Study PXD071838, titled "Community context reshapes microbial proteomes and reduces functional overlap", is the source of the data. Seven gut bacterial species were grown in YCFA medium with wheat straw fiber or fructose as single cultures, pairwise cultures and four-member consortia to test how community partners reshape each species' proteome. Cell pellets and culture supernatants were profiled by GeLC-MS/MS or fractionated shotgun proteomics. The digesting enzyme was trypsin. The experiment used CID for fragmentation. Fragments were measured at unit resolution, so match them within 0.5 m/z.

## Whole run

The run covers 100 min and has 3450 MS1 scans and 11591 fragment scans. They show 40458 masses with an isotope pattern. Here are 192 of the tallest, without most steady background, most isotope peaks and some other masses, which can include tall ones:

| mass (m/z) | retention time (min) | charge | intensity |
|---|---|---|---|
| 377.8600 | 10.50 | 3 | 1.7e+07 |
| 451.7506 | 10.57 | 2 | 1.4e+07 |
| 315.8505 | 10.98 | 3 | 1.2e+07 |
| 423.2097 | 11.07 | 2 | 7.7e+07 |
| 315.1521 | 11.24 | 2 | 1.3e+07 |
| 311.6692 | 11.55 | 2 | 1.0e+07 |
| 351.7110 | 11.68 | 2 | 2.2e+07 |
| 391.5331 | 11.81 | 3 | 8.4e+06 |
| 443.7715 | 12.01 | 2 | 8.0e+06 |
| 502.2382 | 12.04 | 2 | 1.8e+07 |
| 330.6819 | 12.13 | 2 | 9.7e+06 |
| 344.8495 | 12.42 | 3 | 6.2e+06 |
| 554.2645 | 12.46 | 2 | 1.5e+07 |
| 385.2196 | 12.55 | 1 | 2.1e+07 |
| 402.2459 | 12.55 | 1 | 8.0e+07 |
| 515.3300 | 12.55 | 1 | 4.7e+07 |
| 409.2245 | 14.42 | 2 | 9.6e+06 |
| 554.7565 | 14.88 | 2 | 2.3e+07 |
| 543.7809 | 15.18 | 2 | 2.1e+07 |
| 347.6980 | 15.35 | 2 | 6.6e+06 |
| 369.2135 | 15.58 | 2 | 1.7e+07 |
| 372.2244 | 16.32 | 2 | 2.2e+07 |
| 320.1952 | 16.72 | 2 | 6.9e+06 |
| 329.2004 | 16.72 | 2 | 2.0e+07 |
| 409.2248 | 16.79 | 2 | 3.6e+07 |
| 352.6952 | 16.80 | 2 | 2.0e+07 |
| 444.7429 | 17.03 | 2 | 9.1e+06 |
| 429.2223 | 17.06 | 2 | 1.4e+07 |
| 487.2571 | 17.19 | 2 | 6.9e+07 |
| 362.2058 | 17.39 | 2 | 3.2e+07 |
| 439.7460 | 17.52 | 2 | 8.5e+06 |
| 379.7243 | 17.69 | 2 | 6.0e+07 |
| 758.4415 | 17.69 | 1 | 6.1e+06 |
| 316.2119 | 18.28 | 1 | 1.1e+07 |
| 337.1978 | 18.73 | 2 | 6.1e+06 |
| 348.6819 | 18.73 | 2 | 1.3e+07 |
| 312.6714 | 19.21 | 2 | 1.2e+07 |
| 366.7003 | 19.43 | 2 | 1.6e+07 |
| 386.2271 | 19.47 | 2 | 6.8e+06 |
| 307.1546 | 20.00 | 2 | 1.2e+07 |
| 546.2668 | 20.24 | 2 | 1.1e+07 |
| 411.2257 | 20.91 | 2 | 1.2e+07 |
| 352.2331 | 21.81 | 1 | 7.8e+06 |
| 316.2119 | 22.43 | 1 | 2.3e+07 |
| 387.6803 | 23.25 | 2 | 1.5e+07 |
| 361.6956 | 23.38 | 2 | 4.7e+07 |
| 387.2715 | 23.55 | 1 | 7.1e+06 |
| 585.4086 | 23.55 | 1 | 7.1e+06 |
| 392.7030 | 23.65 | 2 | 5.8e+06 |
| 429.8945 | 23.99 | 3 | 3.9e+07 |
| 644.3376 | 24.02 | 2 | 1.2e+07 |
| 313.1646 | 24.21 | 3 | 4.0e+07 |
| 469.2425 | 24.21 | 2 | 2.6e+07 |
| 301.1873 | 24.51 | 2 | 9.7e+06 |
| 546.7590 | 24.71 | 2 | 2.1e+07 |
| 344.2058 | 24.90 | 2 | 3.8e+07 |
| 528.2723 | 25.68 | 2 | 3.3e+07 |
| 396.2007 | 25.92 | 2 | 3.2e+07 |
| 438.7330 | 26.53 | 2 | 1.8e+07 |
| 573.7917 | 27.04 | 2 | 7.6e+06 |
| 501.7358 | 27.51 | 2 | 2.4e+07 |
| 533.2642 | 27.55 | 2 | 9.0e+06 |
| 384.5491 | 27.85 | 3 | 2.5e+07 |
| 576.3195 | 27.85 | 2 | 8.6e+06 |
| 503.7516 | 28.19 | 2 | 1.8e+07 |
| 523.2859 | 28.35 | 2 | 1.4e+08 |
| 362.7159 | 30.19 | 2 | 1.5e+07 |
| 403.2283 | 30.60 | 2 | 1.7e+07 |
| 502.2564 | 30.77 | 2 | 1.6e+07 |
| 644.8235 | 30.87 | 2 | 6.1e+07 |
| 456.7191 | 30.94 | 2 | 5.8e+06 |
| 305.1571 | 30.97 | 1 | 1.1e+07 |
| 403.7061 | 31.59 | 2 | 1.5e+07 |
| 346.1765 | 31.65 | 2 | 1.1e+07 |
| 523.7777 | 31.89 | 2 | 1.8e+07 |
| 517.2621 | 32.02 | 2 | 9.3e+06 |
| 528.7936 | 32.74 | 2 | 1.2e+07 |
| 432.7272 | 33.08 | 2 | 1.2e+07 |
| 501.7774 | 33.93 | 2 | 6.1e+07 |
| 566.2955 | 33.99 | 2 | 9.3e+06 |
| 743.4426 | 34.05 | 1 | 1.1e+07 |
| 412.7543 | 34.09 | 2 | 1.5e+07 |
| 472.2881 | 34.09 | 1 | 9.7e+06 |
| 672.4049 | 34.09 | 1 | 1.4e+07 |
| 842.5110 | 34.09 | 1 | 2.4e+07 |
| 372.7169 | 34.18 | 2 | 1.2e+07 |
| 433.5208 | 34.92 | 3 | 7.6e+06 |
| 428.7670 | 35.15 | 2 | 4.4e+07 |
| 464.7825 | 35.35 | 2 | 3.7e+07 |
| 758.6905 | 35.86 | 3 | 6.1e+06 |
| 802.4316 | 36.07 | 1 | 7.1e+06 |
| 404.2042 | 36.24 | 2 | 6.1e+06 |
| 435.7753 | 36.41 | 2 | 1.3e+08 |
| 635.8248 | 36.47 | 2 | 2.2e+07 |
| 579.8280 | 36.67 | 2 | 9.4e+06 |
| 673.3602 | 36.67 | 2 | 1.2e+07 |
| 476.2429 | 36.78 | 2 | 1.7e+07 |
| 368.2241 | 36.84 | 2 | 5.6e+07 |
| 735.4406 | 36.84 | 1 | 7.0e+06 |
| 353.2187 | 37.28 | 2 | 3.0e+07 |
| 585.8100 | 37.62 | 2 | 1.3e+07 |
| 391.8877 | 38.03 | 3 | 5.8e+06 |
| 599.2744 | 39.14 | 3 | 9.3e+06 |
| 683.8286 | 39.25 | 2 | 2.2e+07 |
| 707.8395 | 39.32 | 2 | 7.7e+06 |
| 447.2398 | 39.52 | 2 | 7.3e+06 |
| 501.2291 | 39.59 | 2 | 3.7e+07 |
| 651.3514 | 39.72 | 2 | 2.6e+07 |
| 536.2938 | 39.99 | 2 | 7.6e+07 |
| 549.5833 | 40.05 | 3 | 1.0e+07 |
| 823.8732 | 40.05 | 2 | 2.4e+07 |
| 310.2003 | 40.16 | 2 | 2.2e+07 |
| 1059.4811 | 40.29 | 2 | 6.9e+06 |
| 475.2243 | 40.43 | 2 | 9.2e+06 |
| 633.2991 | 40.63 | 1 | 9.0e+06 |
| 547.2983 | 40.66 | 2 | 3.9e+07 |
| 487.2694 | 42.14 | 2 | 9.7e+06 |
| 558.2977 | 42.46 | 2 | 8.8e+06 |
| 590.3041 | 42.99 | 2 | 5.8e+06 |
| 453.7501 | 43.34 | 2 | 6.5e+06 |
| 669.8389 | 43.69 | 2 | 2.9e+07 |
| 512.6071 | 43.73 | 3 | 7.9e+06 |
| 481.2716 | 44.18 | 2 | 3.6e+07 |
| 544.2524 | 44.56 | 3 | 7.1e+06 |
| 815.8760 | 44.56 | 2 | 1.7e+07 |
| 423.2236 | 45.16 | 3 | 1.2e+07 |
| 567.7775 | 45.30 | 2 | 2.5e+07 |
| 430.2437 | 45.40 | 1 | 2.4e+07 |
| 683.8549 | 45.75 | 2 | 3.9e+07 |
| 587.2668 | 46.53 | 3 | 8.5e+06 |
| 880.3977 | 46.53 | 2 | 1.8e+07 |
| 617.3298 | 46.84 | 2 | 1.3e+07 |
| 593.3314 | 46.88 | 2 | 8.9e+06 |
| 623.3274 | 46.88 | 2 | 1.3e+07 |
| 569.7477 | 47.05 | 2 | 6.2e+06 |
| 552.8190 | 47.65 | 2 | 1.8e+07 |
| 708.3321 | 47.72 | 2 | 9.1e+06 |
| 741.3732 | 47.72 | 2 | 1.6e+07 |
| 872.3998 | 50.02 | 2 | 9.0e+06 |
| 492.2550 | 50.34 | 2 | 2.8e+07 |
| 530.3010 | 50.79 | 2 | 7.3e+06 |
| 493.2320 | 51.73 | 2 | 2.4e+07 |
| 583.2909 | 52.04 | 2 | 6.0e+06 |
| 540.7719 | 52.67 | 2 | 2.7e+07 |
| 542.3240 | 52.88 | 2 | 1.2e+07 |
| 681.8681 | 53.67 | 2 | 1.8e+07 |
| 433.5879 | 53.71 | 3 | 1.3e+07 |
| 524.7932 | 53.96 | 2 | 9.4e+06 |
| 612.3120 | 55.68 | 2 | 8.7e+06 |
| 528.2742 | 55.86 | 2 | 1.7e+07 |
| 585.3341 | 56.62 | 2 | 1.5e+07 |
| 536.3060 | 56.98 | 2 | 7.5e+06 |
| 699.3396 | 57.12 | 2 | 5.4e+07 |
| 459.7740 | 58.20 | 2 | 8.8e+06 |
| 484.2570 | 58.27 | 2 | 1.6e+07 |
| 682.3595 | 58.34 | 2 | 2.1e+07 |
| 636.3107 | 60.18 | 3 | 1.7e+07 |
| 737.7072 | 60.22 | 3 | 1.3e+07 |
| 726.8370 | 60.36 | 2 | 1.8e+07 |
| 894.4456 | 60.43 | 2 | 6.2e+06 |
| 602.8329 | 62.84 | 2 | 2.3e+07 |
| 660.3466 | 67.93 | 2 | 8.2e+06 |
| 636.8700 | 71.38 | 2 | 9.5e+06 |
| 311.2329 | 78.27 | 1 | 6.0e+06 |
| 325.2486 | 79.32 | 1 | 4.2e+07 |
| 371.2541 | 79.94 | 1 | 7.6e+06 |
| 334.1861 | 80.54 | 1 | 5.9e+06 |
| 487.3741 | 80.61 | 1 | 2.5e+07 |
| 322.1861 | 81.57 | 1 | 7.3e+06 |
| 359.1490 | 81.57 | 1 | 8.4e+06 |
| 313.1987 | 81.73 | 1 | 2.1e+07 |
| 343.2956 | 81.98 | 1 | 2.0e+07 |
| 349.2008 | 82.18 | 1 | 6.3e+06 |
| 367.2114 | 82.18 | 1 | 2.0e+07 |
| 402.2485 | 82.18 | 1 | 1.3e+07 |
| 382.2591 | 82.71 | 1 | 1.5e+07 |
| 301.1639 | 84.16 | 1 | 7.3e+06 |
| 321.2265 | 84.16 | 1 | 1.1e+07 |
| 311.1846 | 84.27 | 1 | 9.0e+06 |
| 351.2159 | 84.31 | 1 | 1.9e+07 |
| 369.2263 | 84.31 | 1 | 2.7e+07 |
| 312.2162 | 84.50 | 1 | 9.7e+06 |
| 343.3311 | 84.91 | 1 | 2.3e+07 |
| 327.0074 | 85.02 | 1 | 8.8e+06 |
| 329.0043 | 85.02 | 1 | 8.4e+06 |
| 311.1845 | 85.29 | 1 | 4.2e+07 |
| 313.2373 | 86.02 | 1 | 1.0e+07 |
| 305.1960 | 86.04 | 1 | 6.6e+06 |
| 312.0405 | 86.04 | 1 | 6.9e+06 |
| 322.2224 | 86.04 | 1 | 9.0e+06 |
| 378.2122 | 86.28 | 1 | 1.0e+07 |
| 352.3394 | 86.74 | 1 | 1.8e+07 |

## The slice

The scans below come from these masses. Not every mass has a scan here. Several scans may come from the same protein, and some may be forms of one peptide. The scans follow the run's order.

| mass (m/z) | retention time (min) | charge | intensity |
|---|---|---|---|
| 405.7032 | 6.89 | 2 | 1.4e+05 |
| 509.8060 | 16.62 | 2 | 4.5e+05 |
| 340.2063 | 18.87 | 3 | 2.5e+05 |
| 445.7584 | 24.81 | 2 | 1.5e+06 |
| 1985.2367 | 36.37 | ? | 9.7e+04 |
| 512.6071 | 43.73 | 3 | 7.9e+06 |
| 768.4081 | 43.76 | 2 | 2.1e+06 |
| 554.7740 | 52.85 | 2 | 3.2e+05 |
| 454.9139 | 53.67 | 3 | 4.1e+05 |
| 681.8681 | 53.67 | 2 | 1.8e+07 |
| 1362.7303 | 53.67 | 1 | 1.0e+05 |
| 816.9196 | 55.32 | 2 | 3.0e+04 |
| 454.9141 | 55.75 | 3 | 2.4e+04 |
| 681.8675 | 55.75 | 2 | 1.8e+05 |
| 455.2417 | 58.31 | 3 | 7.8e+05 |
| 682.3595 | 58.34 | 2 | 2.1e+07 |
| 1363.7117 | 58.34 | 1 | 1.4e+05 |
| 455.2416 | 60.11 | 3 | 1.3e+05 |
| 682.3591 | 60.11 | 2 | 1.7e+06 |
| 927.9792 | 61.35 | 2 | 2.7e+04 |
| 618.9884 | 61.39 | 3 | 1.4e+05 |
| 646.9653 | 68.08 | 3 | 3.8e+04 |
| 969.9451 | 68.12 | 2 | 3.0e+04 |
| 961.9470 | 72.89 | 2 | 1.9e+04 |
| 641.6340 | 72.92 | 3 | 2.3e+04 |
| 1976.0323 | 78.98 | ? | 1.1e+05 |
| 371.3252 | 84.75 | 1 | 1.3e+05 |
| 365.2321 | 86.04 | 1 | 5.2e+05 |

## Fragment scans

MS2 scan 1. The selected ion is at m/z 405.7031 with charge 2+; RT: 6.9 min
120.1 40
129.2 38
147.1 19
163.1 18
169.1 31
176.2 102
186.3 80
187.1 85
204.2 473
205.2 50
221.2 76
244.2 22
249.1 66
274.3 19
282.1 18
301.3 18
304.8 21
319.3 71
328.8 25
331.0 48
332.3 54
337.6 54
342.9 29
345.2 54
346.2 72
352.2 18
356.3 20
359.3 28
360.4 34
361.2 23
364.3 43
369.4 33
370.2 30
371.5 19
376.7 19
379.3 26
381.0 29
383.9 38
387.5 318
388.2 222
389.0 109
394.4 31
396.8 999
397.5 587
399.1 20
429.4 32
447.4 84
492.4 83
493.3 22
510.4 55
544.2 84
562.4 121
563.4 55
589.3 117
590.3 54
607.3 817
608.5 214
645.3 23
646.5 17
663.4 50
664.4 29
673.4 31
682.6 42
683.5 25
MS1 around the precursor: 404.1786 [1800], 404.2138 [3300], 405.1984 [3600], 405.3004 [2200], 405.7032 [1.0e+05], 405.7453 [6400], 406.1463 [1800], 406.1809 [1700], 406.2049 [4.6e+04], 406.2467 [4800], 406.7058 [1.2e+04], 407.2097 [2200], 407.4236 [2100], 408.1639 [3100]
Candidate peptides:
* FTDKN[+0.9840]GK	0.99
Fragment ions: y2 (204.2); y3 (319.3); y4 (447.4); y5 (562.4); y6 (663.4); b2 (249.1); b3 (364.3); b4 (492.4); b5 (607.3); b6 (664.4); y1-H2O (129.2); y2-H2O (186.3); y2-NH3 (187.1); y3-H2O (301.3); y6-H2O (645.3); b3-H2O (346.2); b5-H2O (589.3); a2 (221.2); precursor-H2O++ (396.8); b4 iso1 (493.3); y5 iso1 (563.4); b5 iso1 (608.5)

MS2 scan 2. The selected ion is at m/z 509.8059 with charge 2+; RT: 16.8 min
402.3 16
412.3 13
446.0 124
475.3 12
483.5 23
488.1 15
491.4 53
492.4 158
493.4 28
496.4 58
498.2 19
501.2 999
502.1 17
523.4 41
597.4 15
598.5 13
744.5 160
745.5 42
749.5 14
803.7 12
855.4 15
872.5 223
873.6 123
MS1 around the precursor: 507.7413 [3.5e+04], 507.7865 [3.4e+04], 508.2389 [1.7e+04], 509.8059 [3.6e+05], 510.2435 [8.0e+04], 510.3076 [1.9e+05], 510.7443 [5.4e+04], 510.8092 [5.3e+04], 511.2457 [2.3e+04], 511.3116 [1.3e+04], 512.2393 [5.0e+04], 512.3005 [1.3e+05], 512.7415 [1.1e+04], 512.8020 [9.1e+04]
Candidate peptides:
* RLPETFKK	0.98
Fragment ions: y4 (523.4); b4 (496.4); b5 (597.4); b6 (744.5); b7 (872.5); precursor-H2O++ (501.2); b6 iso1 (745.5); b7 iso1 (873.6)

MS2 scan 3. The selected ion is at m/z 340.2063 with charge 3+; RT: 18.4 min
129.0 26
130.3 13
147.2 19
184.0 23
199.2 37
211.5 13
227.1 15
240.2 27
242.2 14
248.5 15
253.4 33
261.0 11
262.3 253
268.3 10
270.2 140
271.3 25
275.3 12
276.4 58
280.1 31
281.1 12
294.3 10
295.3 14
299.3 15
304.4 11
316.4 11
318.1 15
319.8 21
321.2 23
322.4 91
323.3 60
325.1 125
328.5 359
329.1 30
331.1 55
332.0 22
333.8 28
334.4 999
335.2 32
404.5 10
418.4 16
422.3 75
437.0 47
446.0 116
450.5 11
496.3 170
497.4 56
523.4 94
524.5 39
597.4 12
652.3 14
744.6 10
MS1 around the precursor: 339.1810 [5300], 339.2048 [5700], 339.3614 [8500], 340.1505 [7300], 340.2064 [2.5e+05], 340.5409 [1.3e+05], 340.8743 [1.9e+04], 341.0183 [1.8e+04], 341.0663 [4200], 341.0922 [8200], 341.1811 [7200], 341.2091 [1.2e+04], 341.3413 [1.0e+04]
Candidate peptides:
* RLPETFKK	0.99
Fragment ions: y3 (422.3); y4 (523.4); y4++ (262.3); b2 (270.2); b4 (496.3); b7++ (437.0); precursor-H2O+++ (334.4); b4 iso1 (497.4); y4 iso1 (524.5)

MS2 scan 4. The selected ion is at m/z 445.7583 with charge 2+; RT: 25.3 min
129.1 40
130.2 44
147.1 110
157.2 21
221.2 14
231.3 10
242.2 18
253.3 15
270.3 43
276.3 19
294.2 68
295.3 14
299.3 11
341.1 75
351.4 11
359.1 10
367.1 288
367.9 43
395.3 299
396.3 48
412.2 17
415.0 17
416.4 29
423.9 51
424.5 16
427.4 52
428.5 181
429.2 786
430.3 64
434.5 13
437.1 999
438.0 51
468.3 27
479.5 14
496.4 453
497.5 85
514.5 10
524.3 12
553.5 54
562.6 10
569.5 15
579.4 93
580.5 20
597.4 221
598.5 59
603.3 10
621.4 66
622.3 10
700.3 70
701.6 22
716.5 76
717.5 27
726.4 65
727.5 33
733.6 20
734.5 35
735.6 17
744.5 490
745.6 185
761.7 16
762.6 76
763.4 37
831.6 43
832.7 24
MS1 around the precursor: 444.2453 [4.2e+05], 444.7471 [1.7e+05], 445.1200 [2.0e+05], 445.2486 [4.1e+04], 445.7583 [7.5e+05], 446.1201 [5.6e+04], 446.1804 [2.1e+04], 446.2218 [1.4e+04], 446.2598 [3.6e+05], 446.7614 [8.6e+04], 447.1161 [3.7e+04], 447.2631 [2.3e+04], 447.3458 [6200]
Relative to scan 3, the neutral mass is about 128.10 Da lighter. Recurring here: scan 3's b2 and b4. Shifted by that mass: that scan's y3 to 294.2 (y2 here), y4 to 395.3 (y3 here).
Candidate peptides:
* RLPETFK	0.99
Fragment ions: y1 (147.1); y2 (294.2); y3 (395.3); y5 (621.4); y6 (734.5); b2 (270.3); b3 (367.1); b4 (496.4); b5 (597.4); b6 (744.5); y1-NH3 (130.2); b5-H2O (579.4); b6-H2O (726.4); precursor-H2O++ (437.1); y3 iso1 (396.3); b4 iso1 (497.5); b5-H2O iso1 (580.5); b5 iso1 (598.5); y5 iso1 (622.3); y6 iso1 (735.6); b6 iso1 (745.6)

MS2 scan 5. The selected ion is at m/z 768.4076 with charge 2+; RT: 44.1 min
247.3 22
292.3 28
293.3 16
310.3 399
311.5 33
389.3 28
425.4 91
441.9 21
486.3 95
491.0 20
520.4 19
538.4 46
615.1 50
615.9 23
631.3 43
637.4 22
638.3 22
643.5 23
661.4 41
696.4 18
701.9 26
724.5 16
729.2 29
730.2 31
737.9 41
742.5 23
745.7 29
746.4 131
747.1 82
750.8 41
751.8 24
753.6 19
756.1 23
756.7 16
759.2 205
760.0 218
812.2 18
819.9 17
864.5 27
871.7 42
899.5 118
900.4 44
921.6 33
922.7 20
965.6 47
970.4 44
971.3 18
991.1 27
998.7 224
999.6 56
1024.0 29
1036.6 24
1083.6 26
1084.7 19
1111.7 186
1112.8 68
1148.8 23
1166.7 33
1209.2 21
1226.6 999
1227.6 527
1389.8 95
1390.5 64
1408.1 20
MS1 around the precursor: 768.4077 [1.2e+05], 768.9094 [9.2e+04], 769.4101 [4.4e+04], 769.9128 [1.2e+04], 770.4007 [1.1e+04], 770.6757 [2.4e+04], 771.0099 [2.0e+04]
Candidate peptides:
* TIRDENGLVIDYK	0.99
Fragment ions: y2 (310.3); y3 (425.4); y4 (538.4); y5 (637.4); y8 (921.6); y11++ (661.4); b4 (486.3); b8 (899.5); b9 (998.7); b10 (1111.7); b11 (1226.6); b12 (1389.8); y2-H2O (292.3); a10 (1083.6); precursor-H2O++ (759.2); b8 iso1 (900.4); y8 iso1 (922.7); b9 iso1 (999.6); b10 iso1 (1112.8); b11 iso1 (1227.6)

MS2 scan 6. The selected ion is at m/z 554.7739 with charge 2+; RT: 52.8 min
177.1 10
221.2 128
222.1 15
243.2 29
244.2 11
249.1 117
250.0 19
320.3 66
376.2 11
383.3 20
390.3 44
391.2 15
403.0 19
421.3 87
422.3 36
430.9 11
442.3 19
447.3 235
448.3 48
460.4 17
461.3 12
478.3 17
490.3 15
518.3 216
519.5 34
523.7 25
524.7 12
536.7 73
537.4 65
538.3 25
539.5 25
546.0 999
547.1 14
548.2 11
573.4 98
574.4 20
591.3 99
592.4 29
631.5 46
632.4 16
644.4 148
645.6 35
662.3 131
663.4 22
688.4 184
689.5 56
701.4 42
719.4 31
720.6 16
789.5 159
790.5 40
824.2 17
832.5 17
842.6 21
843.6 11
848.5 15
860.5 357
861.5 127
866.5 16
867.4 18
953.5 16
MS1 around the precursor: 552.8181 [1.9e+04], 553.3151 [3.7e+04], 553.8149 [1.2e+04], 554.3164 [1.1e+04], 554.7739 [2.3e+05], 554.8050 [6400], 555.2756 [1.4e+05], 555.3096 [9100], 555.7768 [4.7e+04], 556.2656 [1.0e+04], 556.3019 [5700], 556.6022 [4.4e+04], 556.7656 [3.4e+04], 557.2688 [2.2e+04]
Candidate peptides:
* TFATGIAGFSH	0.99
Fragment ions: y2 (243.2); y3 (390.3); y4 (447.3); y5 (518.3); y6 (631.5); y7 (688.4); y8 (789.5); y9 (860.5); b2 (249.1); b3 (320.3); b4 (421.3); b6 (591.3); b7 (662.3); b8 (719.4); y9-H2O (842.6); b6-H2O (573.4); b7-H2O (644.4); b8-H2O (701.4); a2 (221.2); precursor-H2O++ (546.0); y3 iso1 (391.2); y4 iso1 (448.3); y5 iso1 (519.5); b6-H2O iso1 (574.4); b6 iso1 (592.4); y6 iso1 (632.4); b7 iso1 (663.4); y7 iso1 (689.5); y8 iso1 (790.5); y9-H2O iso1 (843.6); y9 iso1 (861.5)

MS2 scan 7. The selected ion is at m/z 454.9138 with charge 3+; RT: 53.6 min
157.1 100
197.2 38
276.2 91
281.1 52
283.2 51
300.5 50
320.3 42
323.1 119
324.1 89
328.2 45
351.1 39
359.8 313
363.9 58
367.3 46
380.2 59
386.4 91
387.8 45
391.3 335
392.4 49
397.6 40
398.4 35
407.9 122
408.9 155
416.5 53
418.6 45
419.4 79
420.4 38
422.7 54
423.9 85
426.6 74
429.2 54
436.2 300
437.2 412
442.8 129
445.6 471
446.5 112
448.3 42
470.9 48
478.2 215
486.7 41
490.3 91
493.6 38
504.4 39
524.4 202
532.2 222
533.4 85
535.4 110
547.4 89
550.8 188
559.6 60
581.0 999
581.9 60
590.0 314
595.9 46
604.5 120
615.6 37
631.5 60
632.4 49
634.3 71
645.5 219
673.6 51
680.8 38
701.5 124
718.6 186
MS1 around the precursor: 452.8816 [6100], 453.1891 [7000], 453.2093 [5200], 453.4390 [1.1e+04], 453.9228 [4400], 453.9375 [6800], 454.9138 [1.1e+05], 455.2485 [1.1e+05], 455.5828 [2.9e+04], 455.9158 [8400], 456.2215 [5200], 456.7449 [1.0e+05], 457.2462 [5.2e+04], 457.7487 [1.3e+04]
Candidate peptides:
* ALLYAINGGVDEK	0.99
Fragment ions: y2 (276.2); y3 (391.3); y4 (490.3); y5 (547.4); y6 (604.5); y7++ (359.8); y11++ (590.0); b5 (532.2); b6 (645.5); b8++ (408.9); b9++ (437.2); y9-H2O++ (442.8); y10-H2O++ (524.4); y11-H2O++ (581.0); b11-H2O++ (535.4); a2 (157.1); y3 iso1 (392.4)

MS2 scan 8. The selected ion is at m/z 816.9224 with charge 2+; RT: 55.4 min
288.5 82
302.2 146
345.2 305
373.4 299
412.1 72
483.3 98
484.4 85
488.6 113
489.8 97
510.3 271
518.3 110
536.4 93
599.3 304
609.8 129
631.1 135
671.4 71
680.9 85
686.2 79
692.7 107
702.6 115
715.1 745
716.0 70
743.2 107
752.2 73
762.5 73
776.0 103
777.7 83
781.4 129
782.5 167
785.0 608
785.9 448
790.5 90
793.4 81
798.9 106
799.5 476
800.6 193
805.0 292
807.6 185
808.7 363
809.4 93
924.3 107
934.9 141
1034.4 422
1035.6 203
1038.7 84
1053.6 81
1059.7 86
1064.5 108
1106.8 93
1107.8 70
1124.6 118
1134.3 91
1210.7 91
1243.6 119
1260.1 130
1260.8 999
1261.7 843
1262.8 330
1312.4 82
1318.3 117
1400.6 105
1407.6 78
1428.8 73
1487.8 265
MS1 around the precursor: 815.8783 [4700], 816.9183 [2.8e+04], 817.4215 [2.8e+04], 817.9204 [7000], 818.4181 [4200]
Candidate peptides:
* M[+15.9949]GPAPEPNLTVLYSK	0.99
Fragment ions: y4 (510.3); y9 (1034.4); y11 (1260.8); y11++ (631.1); y13 (1428.8); y13++ (715.1); b3 (302.2); b4 (373.4); b6 (599.3); b8-NH3 (793.4); a4 (345.2); a8 (782.5); y9 iso1 (1035.6); y11 iso1 (1261.7)

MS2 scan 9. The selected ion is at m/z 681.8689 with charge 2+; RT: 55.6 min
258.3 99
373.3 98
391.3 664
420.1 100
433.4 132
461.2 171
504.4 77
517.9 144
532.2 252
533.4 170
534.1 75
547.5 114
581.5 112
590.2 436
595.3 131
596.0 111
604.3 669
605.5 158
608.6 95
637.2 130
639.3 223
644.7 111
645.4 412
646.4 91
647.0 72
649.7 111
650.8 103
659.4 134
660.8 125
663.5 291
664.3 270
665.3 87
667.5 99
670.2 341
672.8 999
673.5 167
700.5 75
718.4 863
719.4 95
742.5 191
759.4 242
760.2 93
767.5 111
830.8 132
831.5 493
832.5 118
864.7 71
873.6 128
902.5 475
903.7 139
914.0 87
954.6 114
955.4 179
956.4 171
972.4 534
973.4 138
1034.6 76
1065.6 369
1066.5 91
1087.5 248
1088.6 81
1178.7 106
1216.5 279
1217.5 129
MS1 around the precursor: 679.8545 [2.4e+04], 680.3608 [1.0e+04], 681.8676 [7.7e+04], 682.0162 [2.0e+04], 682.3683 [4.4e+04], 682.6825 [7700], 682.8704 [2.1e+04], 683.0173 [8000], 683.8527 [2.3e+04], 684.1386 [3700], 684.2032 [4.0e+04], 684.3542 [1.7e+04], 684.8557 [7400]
The same neutral mass as scan 7, in a different charge state, but 2 min later. Shared peaks include scan 7's b5, b6, y3, y5, y6 and y11++.
Candidate peptides:
* ALLYAINGGVDEK	0.99
Fragment ions: y3 (391.3); y5 (547.5); y6 (604.3); y7 (718.4); y8 (831.5); y9 (902.5); y10 (1065.6); y11 (1178.7); y11++ (590.2); b4 (461.2); b5 (532.2); b6 (645.4); b7 (759.4); b9 (873.6); b10 (972.4); b11 (1087.5); b12 (1216.5); y7-H2O (700.5); b7-NH3 (742.5); b10-H2O (954.6); b10-NH3 (955.4); a4 (433.4); a5 (504.4); precursor-H2O++ (672.8); b6 iso1 (646.4); y7 iso1 (719.4); y8 iso1 (832.5); b10 iso1 (973.4); y10 iso1 (1066.5); b11 iso1 (1088.6); b12 iso1 (1217.5)

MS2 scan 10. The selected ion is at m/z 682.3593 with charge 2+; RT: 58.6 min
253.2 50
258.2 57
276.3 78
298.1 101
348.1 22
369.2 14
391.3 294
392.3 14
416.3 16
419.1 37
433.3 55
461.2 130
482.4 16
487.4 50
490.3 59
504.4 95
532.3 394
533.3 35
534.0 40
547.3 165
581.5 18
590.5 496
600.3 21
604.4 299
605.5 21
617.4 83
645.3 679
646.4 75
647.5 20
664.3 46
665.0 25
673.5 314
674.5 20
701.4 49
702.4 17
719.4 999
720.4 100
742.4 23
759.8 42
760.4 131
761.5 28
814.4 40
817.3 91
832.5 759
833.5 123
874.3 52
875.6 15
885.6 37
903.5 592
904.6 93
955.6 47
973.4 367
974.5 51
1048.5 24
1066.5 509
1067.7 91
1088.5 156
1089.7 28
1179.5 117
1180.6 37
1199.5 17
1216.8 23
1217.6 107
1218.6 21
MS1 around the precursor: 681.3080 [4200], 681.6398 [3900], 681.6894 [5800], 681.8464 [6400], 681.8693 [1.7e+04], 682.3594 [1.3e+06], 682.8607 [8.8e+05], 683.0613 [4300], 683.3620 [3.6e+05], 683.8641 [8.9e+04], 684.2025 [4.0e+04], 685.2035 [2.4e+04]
Relative to scan 9, this peptide measures about 0.98 Da heavier. The peaks in common include scan 9's b4, b5, b6, y3, y5, y6 and y11++.
Candidate peptides:
* ALLYAIN[+0.9840]GGVDEK	0.99
Fragment ions: y2 (276.3); y3 (391.3); y4 (490.3); y5 (547.3); y6 (604.4); y7 (719.4); y8 (832.5); y9 (903.5); y10 (1066.5); y10++ (534.0); y11 (1179.5); y11++ (590.5); b3 (298.1); b4 (461.2); b5 (532.3); b6 (645.3); b7 (760.4); b8 (817.3); b9 (874.3); b10 (973.4); b11 (1088.5); b12 (1217.6); y2-H2O (258.2); y7-H2O (701.4); y8-H2O (814.4); y9-H2O (885.6); y10-H2O (1048.5); b7-H2O (742.4); b10-H2O (955.6); b12-H2O (1199.5); a4 (433.3); a5 (504.4); a6 (617.4); precursor-H2O++ (673.5); y3 iso1 (392.3); b5 iso1 (533.3); y6 iso1 (605.5); b6 iso1 (646.4); y7 iso1 (720.4); b7 iso1 (761.5); y8 iso1 (833.5); y9 iso1 (904.6); b10 iso1 (974.5); y10 iso1 (1067.7); b11 iso1 (1089.7); y11 iso1 (1180.6); b12 iso1 (1218.6)

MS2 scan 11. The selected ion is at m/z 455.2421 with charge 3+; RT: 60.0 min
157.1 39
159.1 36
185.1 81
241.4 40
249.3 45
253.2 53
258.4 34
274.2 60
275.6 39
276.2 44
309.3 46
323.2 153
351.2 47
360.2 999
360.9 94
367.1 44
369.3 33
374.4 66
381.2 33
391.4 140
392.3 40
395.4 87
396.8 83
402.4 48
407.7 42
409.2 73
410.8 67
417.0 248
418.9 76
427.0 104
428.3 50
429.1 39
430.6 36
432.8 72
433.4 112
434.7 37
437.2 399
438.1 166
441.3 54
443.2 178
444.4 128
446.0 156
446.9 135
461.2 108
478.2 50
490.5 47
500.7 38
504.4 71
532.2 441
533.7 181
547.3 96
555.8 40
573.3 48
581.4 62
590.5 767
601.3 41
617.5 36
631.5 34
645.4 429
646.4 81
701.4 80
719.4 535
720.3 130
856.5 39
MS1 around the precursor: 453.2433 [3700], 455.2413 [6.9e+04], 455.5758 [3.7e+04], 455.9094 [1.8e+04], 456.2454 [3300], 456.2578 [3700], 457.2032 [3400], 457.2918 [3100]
The same neutral mass as scan 10, in a different charge state. The peaks in common include scan 10's b5, b6, y2, y3, y5, y7, y10++ and y11++.
Candidate peptides:
* ALLYAIN[+0.9840]GGVDEK	0.98
Fragment ions: y2 (276.2); y3 (391.4); y5 (547.3); y7 (719.4); y7++ (360.2); y8++ (417.0); y10++ (533.7); y11++ (590.5); b2 (185.1); b4 (461.2); b5 (532.2); b6 (645.4); b6++ (323.2); a2 (157.1); b4-H2O or y9-H2O++ (443.2); y3 iso1 (392.3); b6 iso1 (646.4); y7 iso1 (720.3)

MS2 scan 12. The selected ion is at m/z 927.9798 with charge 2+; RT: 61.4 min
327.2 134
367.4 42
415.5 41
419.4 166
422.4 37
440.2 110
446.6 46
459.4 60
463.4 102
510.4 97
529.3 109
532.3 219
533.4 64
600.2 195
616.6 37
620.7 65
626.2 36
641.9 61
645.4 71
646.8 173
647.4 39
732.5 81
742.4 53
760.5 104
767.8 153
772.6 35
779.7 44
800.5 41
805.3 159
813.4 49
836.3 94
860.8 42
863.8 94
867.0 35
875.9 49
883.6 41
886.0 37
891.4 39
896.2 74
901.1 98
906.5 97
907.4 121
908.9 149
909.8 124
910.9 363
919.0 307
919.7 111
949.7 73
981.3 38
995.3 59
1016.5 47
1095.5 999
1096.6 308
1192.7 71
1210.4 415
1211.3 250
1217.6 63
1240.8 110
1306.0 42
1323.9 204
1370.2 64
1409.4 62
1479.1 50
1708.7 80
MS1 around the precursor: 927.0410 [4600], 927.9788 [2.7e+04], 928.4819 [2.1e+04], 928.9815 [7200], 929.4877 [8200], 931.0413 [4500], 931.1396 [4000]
Compared with scan 11, this peptide measures about 491.24 Da heavier. Recurring here: scan 11's b5 and b6. Moved by the same mass, divided by the ion's charge: that scan's y7 to 1210.4 (y11 here), y10++ to 779.7 (y14++ here), y11++ to 836.3 (y15++ here).
Candidate peptides:
* ALLYAIN[+0.9840]GGVDEKFTDK	0.99
Fragment ions: y4 (510.4); y10 (1095.5); y11 (1210.4); y12 (1323.9); y14++ (779.7); y15++ (836.3); b5 (532.3); b6 (645.4); b7 (760.5); b12 (1217.6); b16 (1708.7); y11-H2O (1192.7); y16-H2O++ (883.6); b7-H2O (742.4); b8-NH3 (800.5); a7 (732.5); precursor-H2O++ (919.0); b5 iso1 (533.4); y10 iso1 (1096.6); y11 iso1 (1211.3)

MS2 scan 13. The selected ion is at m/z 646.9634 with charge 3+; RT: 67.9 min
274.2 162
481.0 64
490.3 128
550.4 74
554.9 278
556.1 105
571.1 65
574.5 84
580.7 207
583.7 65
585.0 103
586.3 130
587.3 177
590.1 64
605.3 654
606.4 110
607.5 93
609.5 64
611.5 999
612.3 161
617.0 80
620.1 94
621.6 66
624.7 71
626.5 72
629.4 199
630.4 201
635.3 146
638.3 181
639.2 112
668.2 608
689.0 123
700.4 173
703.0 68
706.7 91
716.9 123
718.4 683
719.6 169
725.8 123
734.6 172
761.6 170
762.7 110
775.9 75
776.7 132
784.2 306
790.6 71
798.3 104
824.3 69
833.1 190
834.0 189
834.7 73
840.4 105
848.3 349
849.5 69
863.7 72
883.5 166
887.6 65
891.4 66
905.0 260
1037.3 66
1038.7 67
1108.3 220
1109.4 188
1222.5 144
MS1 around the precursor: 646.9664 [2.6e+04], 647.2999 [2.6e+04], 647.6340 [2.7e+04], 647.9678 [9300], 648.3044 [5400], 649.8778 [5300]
Candidate peptides:
* YYYEAAEM[+15.9949]ALIDTDVR	0.90
Fragment ions: y2 (274.2); y5 (605.3); y6 (718.4); y10++ (590.1); b8 (1037.3); b9++ (554.9); b10++ (611.5); b11++ (668.2); b13++ (775.9); y5-H2O (587.3); y6-H2O (700.4); b14-H2O++ (824.3); y4 or b3 (490.3); b12++ or y13++ (725.8); y5 iso1 (606.4); y6 iso1 (719.6)

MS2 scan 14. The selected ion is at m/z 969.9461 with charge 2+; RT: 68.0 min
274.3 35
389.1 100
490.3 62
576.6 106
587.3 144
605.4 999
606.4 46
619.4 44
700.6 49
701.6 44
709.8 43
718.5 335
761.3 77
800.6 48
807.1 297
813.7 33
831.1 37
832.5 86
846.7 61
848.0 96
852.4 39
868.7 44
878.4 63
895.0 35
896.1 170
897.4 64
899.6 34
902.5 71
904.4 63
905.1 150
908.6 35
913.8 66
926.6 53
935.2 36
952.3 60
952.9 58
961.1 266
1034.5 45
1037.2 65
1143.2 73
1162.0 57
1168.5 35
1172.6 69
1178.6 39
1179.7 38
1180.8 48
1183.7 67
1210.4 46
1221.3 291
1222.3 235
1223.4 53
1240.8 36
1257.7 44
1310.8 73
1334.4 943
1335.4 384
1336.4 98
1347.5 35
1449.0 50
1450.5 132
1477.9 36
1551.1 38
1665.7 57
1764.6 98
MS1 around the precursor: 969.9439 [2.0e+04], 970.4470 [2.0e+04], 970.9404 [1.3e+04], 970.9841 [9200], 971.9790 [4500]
Same neutral mass as scan 13, at another charge and at about the same time. Shared peaks include that scan's b8, y2, y5 and y6.
Candidate peptides:
* YYYEAAEM[+15.9949]ALIDTDVR	0.99
Fragment ions: y2 (274.3); y3 (389.1); y5 (605.4); y6 (718.5); y8 (902.5); y10 (1178.6); y14++ (807.1); b4 (619.4); b6 (761.3); b8 (1037.2); b10 (1221.3); b11 (1334.4); b14 (1665.7); b15 (1764.6); y5-H2O (587.3); precursor-H2O++ (961.1); y5 iso1 (606.4); b10 iso1 (1222.3); b11 iso1 (1335.4)

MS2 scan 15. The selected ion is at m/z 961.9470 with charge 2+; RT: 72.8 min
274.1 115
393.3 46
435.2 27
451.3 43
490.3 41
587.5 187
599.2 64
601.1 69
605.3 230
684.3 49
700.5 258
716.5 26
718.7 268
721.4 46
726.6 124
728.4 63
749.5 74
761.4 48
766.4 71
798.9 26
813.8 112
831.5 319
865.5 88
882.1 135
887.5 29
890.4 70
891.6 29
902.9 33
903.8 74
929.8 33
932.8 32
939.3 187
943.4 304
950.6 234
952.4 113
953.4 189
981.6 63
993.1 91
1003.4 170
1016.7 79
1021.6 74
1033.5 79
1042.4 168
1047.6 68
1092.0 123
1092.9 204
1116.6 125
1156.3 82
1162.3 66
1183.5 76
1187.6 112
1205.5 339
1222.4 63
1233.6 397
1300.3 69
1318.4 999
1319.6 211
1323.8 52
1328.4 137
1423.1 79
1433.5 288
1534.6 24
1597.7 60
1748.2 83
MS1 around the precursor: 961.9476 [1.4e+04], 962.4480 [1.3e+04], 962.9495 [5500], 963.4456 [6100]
Compared with scan 13, the neutral mass is about 15.99 Da lighter. The peaks in common include that scan's y2 and y5. Shifted by that mass: scan 13's b8 to 1021.6.
Candidate peptides:
* YYYEAAEMALIDTDVR	0.99
Fragment ions: y2 (274.1); y5 (605.3); y7 (831.5); y9 (1033.5); y11 (1233.6); y14++ (798.9); b6 (761.4); b7 (890.4); b8 (1021.6); b10 (1205.5); b11 (1318.4); b13 (1534.6); y6-H2O (700.5); b4-H2O (601.1); b8-H2O (1003.4); b10-H2O (1187.6); b12 or y13 (1433.5); b7 iso1 (891.6)

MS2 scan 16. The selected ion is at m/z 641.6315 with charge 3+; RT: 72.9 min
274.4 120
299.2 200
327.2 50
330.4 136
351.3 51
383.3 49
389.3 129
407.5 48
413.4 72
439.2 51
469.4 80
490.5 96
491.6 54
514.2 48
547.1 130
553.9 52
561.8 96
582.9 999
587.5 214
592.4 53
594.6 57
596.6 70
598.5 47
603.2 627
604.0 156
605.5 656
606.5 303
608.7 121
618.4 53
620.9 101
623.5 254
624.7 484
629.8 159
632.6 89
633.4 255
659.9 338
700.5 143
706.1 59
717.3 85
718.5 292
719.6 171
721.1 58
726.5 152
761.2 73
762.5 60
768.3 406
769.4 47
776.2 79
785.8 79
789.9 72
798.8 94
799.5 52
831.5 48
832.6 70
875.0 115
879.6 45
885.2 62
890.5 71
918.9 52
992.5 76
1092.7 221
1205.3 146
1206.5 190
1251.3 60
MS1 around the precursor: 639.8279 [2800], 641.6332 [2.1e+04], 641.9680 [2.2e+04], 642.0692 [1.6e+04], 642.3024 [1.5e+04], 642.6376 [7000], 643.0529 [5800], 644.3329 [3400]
The same neutral mass as scan 15, at another charge and at about the same time. Recurring here: that scan's b7, y2, y5 and y7.
Candidate peptides:
* YYYEAAEMALIDTDVR	0.99
Fragment ions: y2 (274.4); y3 (389.3); y4 (490.5); y5 (605.5); y6 (718.5); y7 (831.5); b2 (327.2); b7 (890.5); b9 (1092.7); b9++ (547.1); b10++ (603.2); b11++ (659.9); b13++ (768.3); b15++ (875.0); y5-H2O (587.5); y6-H2O (700.5); y11-H2O++ (608.7); a2 (299.2); y13++ or b12++ (717.3); y5 iso1 (606.5); y6 iso1 (719.6)

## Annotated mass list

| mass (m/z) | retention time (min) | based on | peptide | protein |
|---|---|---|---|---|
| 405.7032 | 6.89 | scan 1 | FTDKN[+0.9840]GK | Formate acetyltransferase (A0A1M5ZWD1) |
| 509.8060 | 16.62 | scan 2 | RLPETFKK | Formate acetyltransferase (A0A1M5ZWD1) |
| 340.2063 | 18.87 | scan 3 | RLPETFKK | Formate acetyltransferase (A0A1M5ZWD1) |
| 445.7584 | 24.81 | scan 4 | RLPETFK | Formate acetyltransferase (A0A1M5ZWD1) |
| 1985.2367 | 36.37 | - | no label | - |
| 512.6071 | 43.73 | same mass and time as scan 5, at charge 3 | TIRDENGLVIDYK | Formate acetyltransferase (A0A1M5ZWD1) |
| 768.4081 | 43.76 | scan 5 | TIRDENGLVIDYK | Formate acetyltransferase (A0A1M5ZWD1) |
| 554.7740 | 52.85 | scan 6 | TFATGIAGFSH | Formate acetyltransferase (A0A1M5ZWD1) |
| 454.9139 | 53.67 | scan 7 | ALLYAINGGVDEK | Formate acetyltransferase (A0A1M5ZWD1) |
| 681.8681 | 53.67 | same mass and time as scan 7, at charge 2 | ALLYAINGGVDEK | Formate acetyltransferase (A0A1M5ZWD1) |
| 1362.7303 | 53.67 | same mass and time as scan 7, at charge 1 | ALLYAINGGVDEK | Formate acetyltransferase (A0A1M5ZWD1) |
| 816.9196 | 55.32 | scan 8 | M[+15.9949]GPAPEPNLTVLYSK | Formate acetyltransferase (A0A1M5ZWD1) |
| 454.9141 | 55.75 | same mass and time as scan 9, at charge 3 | ALLYAINGGVDEK | Formate acetyltransferase (A0A1M5ZWD1) |
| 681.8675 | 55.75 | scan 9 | ALLYAINGGVDEK | Formate acetyltransferase (A0A1M5ZWD1) |
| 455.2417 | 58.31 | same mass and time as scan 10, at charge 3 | ALLYAIN[+0.9840]GGVDEK | Formate acetyltransferase (A0A1M5ZWD1) |
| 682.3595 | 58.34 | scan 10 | ALLYAIN[+0.9840]GGVDEK | Formate acetyltransferase (A0A1M5ZWD1) |
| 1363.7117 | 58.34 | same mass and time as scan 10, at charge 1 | ALLYAIN[+0.9840]GGVDEK | Formate acetyltransferase (A0A1M5ZWD1) |
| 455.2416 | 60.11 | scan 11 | ALLYAIN[+0.9840]GGVDEK | Formate acetyltransferase (A0A1M5ZWD1) |
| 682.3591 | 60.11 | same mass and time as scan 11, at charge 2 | ALLYAIN[+0.9840]GGVDEK | Formate acetyltransferase (A0A1M5ZWD1) |
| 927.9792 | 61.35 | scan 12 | ALLYAIN[+0.9840]GGVDEKFTDK | Formate acetyltransferase (A0A1M5ZWD1) |
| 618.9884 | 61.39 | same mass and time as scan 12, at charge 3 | ALLYAIN[+0.9840]GGVDEKFTDK | Formate acetyltransferase (A0A1M5ZWD1) |
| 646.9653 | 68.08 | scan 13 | YYYEAAEM[+15.9949]ALIDTDVR | Formate acetyltransferase (A0A1M5ZWD1) |
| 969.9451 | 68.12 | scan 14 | YYYEAAEM[+15.9949]ALIDTDVR | Formate acetyltransferase (A0A1M5ZWD1) |
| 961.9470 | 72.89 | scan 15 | YYYEAAEMALIDTDVR | Formate acetyltransferase (A0A1M5ZWD1) |
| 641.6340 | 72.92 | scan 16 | YYYEAAEMALIDTDVR | Formate acetyltransferase (A0A1M5ZWD1) |
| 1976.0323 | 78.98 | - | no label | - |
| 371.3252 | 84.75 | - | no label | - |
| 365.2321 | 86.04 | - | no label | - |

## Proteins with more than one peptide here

- Scans 1, 2, 3, 4, 5, 6, 7, 8, 9, 10, 11, 12, 13, 14, 15 and 16: 9 peptides of Formate acetyltransferase (SAMN02745229_02783, A0A1M5ZWD1, Butyrivibrio fibrisolvens). These scans cover residues 366-388, 443-462, 512-527, 529-539 and 554-566 of its 764 residues.